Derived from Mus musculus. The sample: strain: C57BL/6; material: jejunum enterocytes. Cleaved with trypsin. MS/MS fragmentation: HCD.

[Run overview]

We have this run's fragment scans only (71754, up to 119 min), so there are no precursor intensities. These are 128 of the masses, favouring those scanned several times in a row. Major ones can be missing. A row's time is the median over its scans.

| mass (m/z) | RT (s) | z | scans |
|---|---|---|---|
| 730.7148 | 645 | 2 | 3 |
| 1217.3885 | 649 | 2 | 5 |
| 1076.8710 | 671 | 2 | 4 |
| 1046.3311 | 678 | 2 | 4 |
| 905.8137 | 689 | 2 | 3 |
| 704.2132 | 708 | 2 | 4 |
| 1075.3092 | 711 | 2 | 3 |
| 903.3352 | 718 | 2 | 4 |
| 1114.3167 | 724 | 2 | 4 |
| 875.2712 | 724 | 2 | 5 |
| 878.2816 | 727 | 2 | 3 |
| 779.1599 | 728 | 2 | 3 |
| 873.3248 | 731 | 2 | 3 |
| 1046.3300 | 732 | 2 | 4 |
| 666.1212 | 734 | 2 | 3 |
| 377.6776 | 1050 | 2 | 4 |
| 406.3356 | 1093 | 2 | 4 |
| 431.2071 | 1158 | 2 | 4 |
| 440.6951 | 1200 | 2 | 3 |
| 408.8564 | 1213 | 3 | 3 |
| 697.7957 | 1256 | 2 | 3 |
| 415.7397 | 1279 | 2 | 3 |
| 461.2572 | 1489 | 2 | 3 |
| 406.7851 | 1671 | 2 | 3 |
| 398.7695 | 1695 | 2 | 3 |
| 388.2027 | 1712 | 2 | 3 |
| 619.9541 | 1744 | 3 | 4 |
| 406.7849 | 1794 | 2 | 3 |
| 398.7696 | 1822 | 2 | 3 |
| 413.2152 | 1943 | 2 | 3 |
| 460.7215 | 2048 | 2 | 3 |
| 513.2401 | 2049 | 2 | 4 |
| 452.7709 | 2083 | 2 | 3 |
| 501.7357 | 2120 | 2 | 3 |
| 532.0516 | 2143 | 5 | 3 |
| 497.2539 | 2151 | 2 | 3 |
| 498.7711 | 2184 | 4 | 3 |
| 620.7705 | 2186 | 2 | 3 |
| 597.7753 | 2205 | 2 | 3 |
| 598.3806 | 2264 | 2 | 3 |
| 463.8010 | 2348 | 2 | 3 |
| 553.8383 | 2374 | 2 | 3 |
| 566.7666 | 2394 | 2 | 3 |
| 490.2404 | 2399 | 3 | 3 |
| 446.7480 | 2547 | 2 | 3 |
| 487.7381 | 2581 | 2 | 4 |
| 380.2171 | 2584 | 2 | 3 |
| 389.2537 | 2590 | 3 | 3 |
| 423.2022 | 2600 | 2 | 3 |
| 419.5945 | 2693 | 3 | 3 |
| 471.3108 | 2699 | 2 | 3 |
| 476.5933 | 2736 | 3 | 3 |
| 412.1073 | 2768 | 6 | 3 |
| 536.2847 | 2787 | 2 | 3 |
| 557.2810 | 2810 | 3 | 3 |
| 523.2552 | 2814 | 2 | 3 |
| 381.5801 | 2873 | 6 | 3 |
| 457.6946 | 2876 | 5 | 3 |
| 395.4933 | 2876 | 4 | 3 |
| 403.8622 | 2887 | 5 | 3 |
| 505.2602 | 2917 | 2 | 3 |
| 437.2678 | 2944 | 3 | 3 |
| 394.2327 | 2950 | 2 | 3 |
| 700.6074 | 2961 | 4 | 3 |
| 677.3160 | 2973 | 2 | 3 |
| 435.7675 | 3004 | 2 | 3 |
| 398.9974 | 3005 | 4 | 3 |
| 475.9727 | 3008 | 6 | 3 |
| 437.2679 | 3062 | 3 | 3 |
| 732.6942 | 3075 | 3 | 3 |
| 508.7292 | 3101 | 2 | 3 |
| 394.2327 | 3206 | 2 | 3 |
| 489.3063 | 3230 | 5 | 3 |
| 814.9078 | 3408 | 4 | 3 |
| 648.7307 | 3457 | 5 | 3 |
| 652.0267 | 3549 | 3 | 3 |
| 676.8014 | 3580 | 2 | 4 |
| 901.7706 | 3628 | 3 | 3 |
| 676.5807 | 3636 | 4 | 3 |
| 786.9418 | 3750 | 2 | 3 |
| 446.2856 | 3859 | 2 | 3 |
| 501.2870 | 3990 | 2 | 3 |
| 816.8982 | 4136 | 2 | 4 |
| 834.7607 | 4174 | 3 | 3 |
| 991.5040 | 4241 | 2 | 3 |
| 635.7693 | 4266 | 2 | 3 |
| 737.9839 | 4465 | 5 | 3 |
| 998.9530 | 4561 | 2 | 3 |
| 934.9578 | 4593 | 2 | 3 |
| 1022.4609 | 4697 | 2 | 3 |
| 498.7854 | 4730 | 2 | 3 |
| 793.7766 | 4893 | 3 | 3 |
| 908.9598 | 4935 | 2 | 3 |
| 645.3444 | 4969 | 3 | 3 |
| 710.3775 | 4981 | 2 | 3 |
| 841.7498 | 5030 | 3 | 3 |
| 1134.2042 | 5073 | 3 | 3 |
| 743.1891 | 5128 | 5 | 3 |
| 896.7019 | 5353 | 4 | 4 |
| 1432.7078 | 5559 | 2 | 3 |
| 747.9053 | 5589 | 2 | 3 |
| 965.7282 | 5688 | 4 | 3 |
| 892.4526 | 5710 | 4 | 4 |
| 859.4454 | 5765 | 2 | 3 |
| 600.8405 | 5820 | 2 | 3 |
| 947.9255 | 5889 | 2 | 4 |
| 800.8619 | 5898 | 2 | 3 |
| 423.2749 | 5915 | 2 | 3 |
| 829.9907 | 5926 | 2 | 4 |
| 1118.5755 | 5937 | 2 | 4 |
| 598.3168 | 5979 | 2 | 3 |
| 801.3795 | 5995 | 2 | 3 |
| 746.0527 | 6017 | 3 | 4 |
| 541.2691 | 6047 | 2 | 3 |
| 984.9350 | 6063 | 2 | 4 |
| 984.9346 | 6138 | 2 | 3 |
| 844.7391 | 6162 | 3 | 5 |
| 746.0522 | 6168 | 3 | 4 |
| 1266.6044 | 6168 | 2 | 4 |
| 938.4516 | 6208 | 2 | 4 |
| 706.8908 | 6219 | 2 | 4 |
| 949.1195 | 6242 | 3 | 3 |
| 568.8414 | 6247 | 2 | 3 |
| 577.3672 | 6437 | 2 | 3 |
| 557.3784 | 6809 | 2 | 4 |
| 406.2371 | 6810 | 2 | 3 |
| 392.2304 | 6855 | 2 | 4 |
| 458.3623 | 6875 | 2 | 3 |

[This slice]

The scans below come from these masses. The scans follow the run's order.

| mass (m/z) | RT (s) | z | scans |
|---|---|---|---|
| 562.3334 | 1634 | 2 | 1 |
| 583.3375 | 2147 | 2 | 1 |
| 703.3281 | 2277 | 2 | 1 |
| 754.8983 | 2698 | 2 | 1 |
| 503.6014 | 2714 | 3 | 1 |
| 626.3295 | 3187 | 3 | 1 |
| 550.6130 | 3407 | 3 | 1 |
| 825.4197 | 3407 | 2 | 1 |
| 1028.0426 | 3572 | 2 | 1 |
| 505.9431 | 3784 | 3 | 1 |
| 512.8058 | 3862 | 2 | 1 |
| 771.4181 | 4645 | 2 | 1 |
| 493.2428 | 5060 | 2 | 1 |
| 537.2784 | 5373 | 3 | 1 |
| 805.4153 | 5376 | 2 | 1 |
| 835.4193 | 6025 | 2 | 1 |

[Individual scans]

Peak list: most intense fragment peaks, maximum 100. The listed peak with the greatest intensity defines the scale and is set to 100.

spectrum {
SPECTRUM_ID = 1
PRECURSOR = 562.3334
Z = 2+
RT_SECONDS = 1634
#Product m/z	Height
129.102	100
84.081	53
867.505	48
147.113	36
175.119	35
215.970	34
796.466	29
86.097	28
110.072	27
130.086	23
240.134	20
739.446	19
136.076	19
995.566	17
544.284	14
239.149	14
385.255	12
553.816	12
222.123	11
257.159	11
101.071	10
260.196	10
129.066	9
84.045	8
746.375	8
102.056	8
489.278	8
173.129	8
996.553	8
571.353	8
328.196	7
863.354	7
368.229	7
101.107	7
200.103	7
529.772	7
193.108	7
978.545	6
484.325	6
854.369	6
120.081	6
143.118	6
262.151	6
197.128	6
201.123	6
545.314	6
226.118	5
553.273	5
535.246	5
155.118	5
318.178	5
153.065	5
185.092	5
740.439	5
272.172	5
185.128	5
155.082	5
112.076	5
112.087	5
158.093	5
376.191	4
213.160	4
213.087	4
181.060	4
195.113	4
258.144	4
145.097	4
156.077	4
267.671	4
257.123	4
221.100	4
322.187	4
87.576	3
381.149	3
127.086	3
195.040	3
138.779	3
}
Assigned peaks: {"immonium Q-17": 84.045, "immonium K-17": 84.081, "immonium L/I": 86.097, "immonium Q": 101.071, "a1": 101.107, "immonium R-17": 112.087, "y1-17": 158.093, "y1": 175.119, "internal-AGP": 226.118, "b2-18": 239.149, "b2-17": 240.134, "internal-QAG": 257.123, "b2": 257.159, "internal-ASV": 258.144, "b3": 328.196, "y3-17": 368.229, "y3": 385.255, "y4": 484.325, "y10-18^2+": 489.278, "p-17^2+": 553.816, "y5": 571.353, "y7": 739.446, "y8": 796.466, "y9": 867.505, "y10-17": 978.545, "y10": 995.566}
Potential peptides: {"KQAGPASVPLR": "99%"}

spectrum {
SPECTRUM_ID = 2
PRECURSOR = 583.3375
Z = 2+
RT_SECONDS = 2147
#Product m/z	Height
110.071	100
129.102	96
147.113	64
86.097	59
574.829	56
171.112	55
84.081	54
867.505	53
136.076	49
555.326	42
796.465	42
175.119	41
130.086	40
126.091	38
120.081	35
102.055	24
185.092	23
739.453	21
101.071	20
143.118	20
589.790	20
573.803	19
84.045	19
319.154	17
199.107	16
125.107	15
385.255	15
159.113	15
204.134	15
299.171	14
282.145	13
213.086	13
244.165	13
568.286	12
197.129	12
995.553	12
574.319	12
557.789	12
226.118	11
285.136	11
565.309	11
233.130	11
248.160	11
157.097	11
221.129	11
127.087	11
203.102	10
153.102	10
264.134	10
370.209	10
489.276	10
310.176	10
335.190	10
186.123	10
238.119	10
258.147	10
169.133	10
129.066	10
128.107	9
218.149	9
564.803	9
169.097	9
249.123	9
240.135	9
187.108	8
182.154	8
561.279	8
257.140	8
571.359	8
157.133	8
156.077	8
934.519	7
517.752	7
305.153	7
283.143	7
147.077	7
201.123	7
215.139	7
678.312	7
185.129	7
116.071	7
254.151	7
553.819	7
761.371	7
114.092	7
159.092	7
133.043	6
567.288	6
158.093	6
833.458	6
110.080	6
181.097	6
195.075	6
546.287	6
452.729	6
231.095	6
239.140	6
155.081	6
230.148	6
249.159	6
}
Against scan 1, the neutral mass is about 42.01 Da heavier. Recurring here: scan 1's y1, y3, y5, y7, y8, y9 and y10. Moved by the same mass: that scan's b2 to 299.171, b3 to 370.209.
Assigned peaks: {"immonium Q-17": 84.045, "immonium K-17": 84.081, "immonium L/I": 86.097, "immonium Q": 101.071, "a1": 143.118, "y1-17": 158.093, "b1": 171.112, "y1": 175.119, "internal-AGP": 226.118, "internal-ASV-18": 240.135, "internal-ASV": 258.147, "b2-17": 282.145, "b2": 299.171, "b3": 370.209, "y3": 385.255, "y10-18^2+": 489.276, "y5": 571.359, "p-17^2+": 574.829, "y7": 739.453, "y8": 796.465, "y9": 867.505, "y10": 995.553}
Potential peptides: {"[Acetyl]-KQAGPASVPLR": "70%", "K[Acetyl]QAGPASVPLR": "15%"}
Same sequence; the site is what is uncertain.

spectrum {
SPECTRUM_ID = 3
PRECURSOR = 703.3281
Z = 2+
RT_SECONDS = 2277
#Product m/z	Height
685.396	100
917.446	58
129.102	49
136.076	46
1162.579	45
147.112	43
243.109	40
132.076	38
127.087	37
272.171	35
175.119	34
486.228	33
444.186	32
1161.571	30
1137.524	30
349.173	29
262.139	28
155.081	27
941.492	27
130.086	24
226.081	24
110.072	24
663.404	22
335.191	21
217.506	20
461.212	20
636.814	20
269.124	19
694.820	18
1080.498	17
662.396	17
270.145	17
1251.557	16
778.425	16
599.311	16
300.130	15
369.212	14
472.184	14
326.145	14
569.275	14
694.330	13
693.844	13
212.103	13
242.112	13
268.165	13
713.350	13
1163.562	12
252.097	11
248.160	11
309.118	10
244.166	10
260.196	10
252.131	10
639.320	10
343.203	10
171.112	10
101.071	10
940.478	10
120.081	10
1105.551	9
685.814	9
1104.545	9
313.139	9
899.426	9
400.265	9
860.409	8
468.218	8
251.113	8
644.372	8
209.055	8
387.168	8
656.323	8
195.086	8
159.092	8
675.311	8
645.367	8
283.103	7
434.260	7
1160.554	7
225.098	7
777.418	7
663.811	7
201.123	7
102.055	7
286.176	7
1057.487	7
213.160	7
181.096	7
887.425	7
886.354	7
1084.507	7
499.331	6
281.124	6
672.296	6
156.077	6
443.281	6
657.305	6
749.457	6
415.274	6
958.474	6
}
Assigned peaks: {"immonium H": 110.072, "immonium F": 120.081, "a2": 127.087, "y1-18": 129.102, "y1-17": 130.086, "immonium Y": 136.076, "y1": 147.112, "b2": 155.081, "b3-18": 251.113, "b3-17": 252.097, "y2": 262.139, "b3": 269.124, "b4-17": 309.118, "b4": 326.145, "y3": 349.173, "y4-18": 468.218, "b5-17": 472.184, "y4": 486.228, "y10^2+": 569.275, "y5": 599.311, "p-18^2+": 694.330, "p-17^2+": 694.820, "y6": 713.350, "y7": 860.409, "y8-18": 899.426, "y8": 917.446, "b10": 1057.487, "y9": 1080.498, "y10": 1137.524, "y11": 1251.557}
Potential peptides: {"GPNGYGFNLHSDK": "99%"}
Apparently also in the isolation window: NQGYYDYVKPR (2+, m/z 701.84): y1 175.119, b2 243.109, y2 272.171, b3 300.130, y3 400.265, y4 499.331, y5 662.396, y6 777.418

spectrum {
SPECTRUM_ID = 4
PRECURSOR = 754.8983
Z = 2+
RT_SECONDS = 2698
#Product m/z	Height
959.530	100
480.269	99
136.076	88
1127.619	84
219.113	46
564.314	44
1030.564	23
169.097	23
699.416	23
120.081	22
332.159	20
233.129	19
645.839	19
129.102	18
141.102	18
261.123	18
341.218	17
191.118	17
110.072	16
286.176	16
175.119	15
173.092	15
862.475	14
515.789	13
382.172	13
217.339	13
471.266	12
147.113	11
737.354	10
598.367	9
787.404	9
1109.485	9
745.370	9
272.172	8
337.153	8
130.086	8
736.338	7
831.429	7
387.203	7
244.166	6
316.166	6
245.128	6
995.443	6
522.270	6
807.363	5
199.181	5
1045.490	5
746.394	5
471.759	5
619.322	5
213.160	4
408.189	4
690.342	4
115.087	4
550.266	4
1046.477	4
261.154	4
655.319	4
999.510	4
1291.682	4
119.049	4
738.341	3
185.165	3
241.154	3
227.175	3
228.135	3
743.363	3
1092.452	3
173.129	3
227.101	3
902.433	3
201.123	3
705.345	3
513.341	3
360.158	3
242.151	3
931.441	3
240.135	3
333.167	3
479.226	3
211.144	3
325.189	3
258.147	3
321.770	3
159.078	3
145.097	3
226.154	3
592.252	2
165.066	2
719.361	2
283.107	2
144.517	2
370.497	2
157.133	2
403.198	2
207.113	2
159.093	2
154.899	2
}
Assigned peaks: {"immonium F": 120.081, "y1-18": 129.102, "y1-17": 130.086, "immonium Y": 136.076, "internal-PA-28": 141.102, "y1": 147.113, "internal-PA": 169.097, "a2": 191.118, "b2": 219.113, "y2-18": 226.154, "internal-YP-28": 233.129, "y2": 244.166, "internal-YP": 261.123, "internal-AYP": 332.159, "y3": 341.218, "b3": 382.172, "internal-AYPA": 403.198, "y8-18^2+": 471.266, "y8-17^2+": 471.759, "b4": 479.226, "y8^2+": 480.269, "y9^2+": 515.789, "a5": 522.270, "b5": 550.266, "y10^2+": 564.314, "y5": 598.367, "internal-PYTTR": 619.322, "y11^2+": 645.839, "y6": 699.416, "y7": 862.475, "y8": 959.530, "y9": 1030.564, "y10": 1127.619}
Potential peptides: {"FAYPAPYTTRPPK": "99%"}

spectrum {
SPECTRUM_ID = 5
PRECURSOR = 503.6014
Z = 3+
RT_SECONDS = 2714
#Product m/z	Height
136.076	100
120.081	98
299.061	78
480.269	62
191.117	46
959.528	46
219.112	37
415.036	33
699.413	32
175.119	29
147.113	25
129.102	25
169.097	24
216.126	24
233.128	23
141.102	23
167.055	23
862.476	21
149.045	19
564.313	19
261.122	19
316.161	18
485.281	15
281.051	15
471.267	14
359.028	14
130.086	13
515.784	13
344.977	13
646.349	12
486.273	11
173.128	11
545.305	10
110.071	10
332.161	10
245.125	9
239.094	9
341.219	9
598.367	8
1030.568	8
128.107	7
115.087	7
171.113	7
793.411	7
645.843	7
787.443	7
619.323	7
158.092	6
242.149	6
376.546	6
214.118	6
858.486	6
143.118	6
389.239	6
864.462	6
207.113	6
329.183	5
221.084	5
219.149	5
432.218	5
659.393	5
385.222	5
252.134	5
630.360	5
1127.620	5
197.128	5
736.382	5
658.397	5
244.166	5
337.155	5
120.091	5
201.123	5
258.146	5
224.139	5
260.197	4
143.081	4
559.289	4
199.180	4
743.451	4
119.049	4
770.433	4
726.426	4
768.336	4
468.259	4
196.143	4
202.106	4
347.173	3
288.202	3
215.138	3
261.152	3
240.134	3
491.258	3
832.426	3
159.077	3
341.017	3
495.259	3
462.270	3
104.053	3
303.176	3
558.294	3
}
The same neutral mass as scan 4, in a different charge state and at about the same time. Recurring here: scan 4's y7, y8, y8^2+, y9, y9^2+, y10, y10^2+ and y11^2+.
Assigned peaks: {"immonium F": 120.081, "y1-18": 129.102, "y1-17": 130.086, "immonium Y": 136.076, "internal-PA-28": 141.102, "y1": 147.113, "internal-PA": 169.097, "y3^2+": 171.113, "a2": 191.117, "b2": 219.112, "internal-YP-28": 233.128, "y2": 244.166, "internal-YP": 261.122, "internal-AYP": 332.161, "y3": 341.219, "y10^3+": 376.546, "y8-18^2+": 471.267, "y8^2+": 480.269, "y9^2+": 515.784, "y10^2+": 564.313, "y5": 598.367, "internal-PYTTR": 619.323, "y11^2+": 645.843, "y6": 699.413, "y7": 862.476, "y8": 959.528, "y9": 1030.568, "y10": 1127.620}
Potential peptides: {"FAYPAPYTTRPPK": "99%"}

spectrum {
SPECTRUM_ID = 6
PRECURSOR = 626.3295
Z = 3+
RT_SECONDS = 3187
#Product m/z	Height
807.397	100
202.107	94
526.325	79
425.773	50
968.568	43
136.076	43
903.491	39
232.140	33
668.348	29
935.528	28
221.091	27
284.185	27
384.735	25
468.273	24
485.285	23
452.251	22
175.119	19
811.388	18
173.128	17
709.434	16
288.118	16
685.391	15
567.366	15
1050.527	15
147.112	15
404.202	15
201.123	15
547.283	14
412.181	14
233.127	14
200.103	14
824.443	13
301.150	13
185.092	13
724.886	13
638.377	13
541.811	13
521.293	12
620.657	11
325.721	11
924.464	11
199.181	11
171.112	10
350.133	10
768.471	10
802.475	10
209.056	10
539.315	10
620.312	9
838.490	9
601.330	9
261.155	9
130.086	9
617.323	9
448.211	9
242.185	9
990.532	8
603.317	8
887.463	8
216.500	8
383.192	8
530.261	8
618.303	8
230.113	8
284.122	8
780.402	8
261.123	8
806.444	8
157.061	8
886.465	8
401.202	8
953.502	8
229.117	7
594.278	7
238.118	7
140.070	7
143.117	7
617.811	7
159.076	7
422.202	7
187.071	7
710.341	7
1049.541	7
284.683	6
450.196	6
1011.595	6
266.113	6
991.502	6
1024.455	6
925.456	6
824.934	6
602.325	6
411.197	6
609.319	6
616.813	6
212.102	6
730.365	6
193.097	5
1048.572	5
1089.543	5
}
Assigned peaks: {"immonium Y": 136.076, "y1": 175.119, "b2-18": 212.102, "b2": 230.113, "y2": 232.140, "b3-17": 284.122, "internal-SAE": 288.118, "b3": 301.150, "internal-ISAE": 401.202, "y7^2+": 404.202, "b4-18": 411.197, "b4-17": 412.181, "y4": 448.211, "y5-17": 530.261, "y5": 547.283, "p-17^3+": 620.657, "y12^2+": 668.348, "y6": 710.341, "y13^2+": 724.886, "y14-17^2+": 780.402, "y7": 807.397, "b8-18": 811.388, "y15^2+": 824.443, "b9-17": 925.456, "y9": 1048.572}
Potential peptides: {"QTAQISAELKPYVTDGR": "99%"}

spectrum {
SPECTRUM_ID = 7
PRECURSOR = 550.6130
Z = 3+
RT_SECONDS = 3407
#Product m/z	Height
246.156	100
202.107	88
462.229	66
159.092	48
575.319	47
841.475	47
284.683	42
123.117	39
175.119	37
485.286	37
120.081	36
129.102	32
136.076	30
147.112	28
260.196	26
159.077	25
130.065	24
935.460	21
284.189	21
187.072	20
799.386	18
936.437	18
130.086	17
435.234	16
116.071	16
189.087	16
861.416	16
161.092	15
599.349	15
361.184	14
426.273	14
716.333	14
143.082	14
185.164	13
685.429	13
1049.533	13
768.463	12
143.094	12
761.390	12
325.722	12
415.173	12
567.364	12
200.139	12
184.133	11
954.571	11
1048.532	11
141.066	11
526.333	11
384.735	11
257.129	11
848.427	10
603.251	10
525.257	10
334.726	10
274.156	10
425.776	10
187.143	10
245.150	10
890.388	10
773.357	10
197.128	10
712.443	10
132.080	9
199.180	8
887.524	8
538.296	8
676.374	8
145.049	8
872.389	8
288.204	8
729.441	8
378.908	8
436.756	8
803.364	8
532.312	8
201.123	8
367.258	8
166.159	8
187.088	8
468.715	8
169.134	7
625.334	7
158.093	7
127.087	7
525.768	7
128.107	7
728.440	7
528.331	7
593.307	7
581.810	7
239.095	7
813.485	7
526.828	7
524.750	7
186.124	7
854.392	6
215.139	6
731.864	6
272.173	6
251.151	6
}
Assigned peaks: {"immonium Y": 136.076, "y1-17": 158.093, "a2": 159.077, "y1": 175.119, "b2": 187.072, "y3": 435.234, "y7^2+": 468.715, "y8^2+": 525.257, "y9^2+": 581.810, "y6": 773.357, "y7": 936.437, "y8": 1049.533}
Potential peptides: {"GELSTLLYNSHPYR": "90%"}

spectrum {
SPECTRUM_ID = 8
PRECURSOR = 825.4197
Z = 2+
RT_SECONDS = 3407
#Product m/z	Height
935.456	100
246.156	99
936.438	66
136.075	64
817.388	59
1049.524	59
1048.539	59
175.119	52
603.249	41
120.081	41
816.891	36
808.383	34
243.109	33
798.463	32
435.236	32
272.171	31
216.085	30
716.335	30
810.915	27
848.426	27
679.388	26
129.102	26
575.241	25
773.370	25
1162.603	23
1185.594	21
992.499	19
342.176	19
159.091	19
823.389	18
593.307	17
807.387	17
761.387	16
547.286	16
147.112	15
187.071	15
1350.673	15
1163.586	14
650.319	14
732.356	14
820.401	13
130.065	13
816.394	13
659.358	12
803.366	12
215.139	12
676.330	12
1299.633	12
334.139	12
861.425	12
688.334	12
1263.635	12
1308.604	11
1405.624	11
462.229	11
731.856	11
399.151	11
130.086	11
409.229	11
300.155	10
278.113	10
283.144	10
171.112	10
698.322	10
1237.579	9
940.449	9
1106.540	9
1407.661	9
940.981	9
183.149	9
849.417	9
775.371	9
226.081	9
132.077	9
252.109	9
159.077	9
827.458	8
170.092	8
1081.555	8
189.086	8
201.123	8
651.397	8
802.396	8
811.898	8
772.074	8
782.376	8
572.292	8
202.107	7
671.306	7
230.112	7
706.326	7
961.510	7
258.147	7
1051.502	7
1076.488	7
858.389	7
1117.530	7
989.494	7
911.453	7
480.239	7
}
The same neutral mass as scan 7, in a different charge state and at about the same time. The peaks in common include scan 7's b2, y1, y3, y6, y7 and y8.
Assigned peaks: {"immonium Y": 136.075, "a2": 159.077, "y1": 175.119, "b2": 187.071, "b3": 300.155, "y3": 435.236, "y4": 572.292, "y6": 773.370, "p-17^2+": 816.891, "p-17^2+ isotope": 817.388, "y7": 936.438, "y8": 1049.524, "y9": 1162.603, "y10": 1263.635, "y11": 1350.673}
Potential peptides: {"GELSTLLYNSHPYR": "99%"}

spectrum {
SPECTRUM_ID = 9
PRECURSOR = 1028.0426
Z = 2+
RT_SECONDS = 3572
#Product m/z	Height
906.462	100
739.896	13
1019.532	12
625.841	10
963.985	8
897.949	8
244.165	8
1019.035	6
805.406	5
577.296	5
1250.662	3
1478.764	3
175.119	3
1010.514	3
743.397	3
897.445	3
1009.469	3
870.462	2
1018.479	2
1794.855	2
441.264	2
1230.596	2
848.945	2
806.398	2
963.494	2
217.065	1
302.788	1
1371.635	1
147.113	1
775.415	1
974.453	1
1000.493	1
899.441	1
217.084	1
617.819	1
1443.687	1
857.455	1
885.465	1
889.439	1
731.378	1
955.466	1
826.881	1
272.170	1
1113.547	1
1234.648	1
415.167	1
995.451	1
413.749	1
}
Assigned peaks: {"y1": 147.113, "y2": 244.165, "b3": 441.264, "y5": 577.296, "b10^2+": 625.841, "b12-17^2+": 731.378, "b12^2+": 739.896, "b13^2+": 775.415, "y7": 805.406, "b14^2+": 848.945, "b15-18^2+": 897.445, "b15-17^2+": 897.949, "b15^2+": 906.462, "p-18^2+": 1019.035, "p-17^2+": 1019.532, "b10": 1250.662, "b12": 1478.764}
Potential peptides: {"RQRPIHLSFDIDAFDPK": "90%"}

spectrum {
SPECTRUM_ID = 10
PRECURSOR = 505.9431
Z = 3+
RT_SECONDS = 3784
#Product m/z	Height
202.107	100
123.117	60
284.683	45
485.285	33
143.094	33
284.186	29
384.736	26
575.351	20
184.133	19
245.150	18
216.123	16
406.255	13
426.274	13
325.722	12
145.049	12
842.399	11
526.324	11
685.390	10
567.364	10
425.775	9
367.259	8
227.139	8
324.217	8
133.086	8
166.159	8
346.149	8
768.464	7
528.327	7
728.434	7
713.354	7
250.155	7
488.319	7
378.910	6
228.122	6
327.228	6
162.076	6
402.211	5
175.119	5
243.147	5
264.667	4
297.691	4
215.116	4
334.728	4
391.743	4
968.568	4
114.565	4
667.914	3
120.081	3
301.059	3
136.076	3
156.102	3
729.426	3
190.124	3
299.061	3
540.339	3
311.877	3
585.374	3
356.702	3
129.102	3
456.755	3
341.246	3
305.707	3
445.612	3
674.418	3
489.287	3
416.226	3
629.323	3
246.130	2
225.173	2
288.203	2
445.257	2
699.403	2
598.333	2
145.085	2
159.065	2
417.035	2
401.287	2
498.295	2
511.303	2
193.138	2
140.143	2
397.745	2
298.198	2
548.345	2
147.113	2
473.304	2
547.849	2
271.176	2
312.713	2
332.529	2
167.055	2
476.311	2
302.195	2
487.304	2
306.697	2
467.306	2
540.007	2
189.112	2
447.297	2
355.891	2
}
Assigned peaks: {"y1": 175.119, "y2-17": 271.176, "y2": 288.203, "y3": 401.287, "y4": 488.319, "y5": 575.351, "b5": 598.333, "y6": 674.418, "b6": 713.354, "b7": 842.399}
Potential peptides: {"NLRDVDEVSSLLR": "90%"}

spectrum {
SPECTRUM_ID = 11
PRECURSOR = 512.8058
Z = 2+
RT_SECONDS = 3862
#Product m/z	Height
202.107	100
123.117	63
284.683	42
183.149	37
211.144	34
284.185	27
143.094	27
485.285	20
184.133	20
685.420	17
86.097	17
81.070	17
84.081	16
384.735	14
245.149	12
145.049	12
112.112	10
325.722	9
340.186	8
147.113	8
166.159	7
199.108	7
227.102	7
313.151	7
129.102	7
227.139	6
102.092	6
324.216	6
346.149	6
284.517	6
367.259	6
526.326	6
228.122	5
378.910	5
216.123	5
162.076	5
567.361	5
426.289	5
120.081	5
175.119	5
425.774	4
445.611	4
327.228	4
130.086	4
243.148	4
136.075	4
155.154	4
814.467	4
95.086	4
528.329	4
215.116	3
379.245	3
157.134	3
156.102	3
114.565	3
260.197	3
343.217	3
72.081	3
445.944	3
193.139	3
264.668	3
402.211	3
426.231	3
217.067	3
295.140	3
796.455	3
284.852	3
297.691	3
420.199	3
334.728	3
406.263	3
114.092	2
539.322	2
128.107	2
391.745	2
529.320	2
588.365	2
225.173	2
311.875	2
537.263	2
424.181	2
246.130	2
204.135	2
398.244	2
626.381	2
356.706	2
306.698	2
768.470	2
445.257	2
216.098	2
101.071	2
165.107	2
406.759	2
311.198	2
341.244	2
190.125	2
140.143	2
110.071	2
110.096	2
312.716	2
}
Assigned peaks: {"immonium L/I": 86.097, "y1": 175.119, "a2": 183.149, "b2": 211.144, "b3": 340.186, "y5^2+": 343.217, "y5": 685.420, "y6-18": 796.455, "y6": 814.467}
Potential peptides: {"LPETPRRR": "75%"}

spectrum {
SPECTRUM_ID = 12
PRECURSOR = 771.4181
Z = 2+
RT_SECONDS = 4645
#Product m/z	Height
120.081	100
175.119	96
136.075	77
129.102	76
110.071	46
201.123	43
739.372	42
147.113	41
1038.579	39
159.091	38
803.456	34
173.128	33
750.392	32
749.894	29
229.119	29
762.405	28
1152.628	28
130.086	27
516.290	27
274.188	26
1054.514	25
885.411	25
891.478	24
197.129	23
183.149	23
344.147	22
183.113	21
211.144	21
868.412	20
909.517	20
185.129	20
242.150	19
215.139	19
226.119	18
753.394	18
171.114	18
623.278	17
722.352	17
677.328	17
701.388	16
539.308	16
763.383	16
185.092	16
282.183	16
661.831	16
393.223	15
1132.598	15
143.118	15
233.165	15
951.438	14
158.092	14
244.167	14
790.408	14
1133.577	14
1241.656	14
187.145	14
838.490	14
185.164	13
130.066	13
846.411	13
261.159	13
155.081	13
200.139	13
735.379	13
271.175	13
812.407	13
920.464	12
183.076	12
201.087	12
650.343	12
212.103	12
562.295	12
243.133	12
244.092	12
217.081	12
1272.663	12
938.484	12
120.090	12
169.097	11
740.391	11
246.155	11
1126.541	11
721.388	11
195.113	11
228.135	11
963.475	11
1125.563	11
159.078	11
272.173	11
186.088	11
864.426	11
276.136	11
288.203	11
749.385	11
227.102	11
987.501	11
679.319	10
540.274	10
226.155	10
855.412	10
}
Relative to scan 10, this peptide measures about 26.01 Da heavier. The peaks in common include scan 10's y1 and y2. Shifted by that mass: scan 10's b6 to 739.372, b7 to 868.412.
Assigned peaks: {"y1-17": 158.092, "y1": 175.119, "a2": 226.155, "y2-17": 271.175, "y2": 288.203, "b3-17": 393.223, "y12^2+": 701.388, "b6-17": 722.352, "b6": 739.372, "p-18^2+": 762.405, "y7": 803.456, "b7": 868.412, "b9": 1054.514, "y10": 1132.598}
Potential peptides: {"[Delta:H(2)C(2)]-NLRDVDEVSSLLR": "60%"}

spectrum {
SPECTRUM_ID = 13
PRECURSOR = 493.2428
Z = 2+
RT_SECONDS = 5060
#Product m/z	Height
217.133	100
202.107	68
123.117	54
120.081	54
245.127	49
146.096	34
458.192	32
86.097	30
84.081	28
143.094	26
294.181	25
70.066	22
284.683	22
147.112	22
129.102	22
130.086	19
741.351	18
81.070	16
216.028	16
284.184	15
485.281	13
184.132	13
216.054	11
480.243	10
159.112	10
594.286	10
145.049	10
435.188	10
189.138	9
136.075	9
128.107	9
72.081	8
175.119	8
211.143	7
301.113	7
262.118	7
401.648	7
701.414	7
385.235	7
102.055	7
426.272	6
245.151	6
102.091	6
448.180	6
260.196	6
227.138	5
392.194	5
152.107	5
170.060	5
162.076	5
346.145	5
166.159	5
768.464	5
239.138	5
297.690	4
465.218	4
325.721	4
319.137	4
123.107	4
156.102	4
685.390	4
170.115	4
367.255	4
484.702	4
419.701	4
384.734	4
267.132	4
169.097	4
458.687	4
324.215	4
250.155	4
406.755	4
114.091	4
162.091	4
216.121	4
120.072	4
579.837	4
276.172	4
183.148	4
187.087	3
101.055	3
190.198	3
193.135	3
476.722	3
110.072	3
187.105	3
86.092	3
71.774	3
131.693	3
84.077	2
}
Assigned peaks: -
Potential peptides: none found

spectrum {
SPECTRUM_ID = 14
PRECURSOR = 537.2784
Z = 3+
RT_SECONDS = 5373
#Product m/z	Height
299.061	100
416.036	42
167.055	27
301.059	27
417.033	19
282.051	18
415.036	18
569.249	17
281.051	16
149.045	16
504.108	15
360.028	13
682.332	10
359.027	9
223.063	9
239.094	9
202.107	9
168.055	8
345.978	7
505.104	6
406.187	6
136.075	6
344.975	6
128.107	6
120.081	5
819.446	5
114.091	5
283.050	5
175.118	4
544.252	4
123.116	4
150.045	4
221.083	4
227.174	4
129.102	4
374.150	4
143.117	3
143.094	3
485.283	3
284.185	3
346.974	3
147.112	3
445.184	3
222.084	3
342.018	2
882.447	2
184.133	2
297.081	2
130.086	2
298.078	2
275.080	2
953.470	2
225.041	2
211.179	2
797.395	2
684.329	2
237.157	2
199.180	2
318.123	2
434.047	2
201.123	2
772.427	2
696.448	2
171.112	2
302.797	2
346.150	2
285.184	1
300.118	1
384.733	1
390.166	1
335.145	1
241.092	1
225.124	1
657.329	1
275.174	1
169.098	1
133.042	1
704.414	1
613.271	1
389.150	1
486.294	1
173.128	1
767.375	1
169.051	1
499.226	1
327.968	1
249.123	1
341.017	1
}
Assigned peaks: {"immonium C(cam)": 133.042, "immonium Y": 136.075, "a2": 143.117, "b2": 171.112, "y1": 175.118, "y2-17": 318.123, "y2": 335.145, "y3": 406.187, "b4": 445.184, "b5": 544.252, "y4": 569.249, "b6": 657.329, "y5": 682.332, "b8-18": 797.395, "y7": 882.447}
Potential peptides: {"AVC[Carbamidomethyl]NVIASLLYAC[Carbamidomethyl]R": "90%"}

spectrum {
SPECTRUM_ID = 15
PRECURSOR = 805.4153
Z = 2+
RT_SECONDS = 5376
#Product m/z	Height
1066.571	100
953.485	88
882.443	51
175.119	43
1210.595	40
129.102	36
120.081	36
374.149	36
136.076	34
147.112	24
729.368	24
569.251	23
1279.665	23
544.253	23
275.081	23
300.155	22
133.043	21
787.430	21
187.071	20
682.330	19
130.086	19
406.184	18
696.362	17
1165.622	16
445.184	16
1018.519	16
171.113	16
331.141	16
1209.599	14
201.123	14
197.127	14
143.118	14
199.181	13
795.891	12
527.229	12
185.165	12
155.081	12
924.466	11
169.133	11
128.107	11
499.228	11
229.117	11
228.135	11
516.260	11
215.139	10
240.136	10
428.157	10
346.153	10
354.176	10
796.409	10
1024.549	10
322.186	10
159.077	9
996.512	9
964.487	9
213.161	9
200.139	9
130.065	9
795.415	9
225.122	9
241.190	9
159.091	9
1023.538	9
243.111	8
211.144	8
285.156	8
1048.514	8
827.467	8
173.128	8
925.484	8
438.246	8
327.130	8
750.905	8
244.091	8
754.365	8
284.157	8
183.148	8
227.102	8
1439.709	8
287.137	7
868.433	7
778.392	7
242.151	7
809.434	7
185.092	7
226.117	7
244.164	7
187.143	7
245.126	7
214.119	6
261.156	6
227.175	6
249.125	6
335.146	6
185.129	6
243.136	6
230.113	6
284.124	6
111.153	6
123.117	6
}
The same neutral mass as scan 14, at another charge and at about the same time. Recurring here: that scan's b4, b5, y1, y2, y3, y4, y5 and y7.
Assigned peaks: {"immonium C(cam)": 133.043, "immonium Y": 136.076, "a2": 143.118, "b2": 171.113, "y1": 175.119, "b3": 331.141, "y2": 335.146, "internal-VC[Carbamidomethyl]N": 374.149, "y3": 406.184, "b4-17": 428.157, "b4": 445.184, "a5": 516.260, "b5-17": 527.229, "b5": 544.253, "y4": 569.251, "y5": 682.330, "y6-17": 778.392, "y6": 795.415, "p-18^2+": 796.409, "y7": 882.443, "y8": 953.485, "b10-17": 1024.549, "y9": 1066.571, "y10": 1165.622, "y11": 1279.665, "y12": 1439.709}
Potential peptides: {"AVC[Carbamidomethyl]NVIASLLYAC[Carbamidomethyl]R": "99%"}

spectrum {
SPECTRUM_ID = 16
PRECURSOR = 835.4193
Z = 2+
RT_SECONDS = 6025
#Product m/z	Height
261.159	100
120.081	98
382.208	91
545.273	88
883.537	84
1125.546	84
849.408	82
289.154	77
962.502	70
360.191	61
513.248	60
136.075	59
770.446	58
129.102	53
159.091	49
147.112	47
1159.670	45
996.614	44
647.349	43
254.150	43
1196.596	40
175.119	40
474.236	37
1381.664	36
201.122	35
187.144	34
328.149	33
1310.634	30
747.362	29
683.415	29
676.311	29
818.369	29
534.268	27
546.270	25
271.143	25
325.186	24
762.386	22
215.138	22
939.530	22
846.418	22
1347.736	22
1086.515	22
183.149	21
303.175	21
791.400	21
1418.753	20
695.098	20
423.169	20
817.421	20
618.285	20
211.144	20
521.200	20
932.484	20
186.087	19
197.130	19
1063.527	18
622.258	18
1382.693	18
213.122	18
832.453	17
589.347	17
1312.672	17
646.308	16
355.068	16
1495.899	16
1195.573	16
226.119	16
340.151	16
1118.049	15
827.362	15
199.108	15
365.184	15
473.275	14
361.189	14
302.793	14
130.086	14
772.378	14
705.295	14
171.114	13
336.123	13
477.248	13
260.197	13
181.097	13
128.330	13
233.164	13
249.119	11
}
Assigned peaks: {"immonium F": 120.081, "y1-18": 129.102, "y1-17": 130.086, "immonium Y": 136.075, "y1": 147.112, "y2": 260.197, "a2": 261.159, "b2-18": 271.143, "b2": 289.154, "b3": 360.191, "b4": 474.236, "y4": 477.248, "y5": 534.268, "b5": 545.273, "y6": 647.349, "y7": 762.386, "y8": 849.408, "y9": 962.502, "y10": 1125.546, "y11": 1196.596, "y12": 1310.634, "y13": 1381.664}
Potential peptides: {"[Acetyl]-VFANAYLSDLGGC[Carbamidomethyl]IK": "90%"}

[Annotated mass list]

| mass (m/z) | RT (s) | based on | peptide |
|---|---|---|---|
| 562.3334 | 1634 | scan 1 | KQAGPASVPLR |
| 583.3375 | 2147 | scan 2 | [Acetyl]-KQAGPASVPLR (site uncertain) |
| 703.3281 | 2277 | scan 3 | GPNGYGFNLHSDK |
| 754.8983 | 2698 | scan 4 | FAYPAPYTTRPPK |
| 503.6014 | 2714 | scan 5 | FAYPAPYTTRPPK |
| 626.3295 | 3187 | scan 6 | QTAQISAELKPYVTDGR |
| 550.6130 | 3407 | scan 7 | GELSTLLYNSHPYR |
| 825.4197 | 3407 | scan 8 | GELSTLLYNSHPYR |
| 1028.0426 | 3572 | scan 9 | RQRPIHLSFDIDAFDPK |
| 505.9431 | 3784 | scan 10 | NLRDVDEVSSLLR |
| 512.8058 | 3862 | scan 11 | LPETPRRR (uncertain) |
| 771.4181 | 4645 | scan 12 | [Delta:H(2)C(2)]-NLRDVDEVSSLLR (uncertain) |
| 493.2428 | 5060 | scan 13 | unassigned |
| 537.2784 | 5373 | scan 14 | AVC[Carbamidomethyl]NVIASLLYAC[Carbamidomethyl]R |
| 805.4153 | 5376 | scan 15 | AVC[Carbamidomethyl]NVIASLLYAC[Carbamidomethyl]R |
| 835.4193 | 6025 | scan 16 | [Acetyl]-VFANAYLSDLGGC[Carbamidomethyl]IK |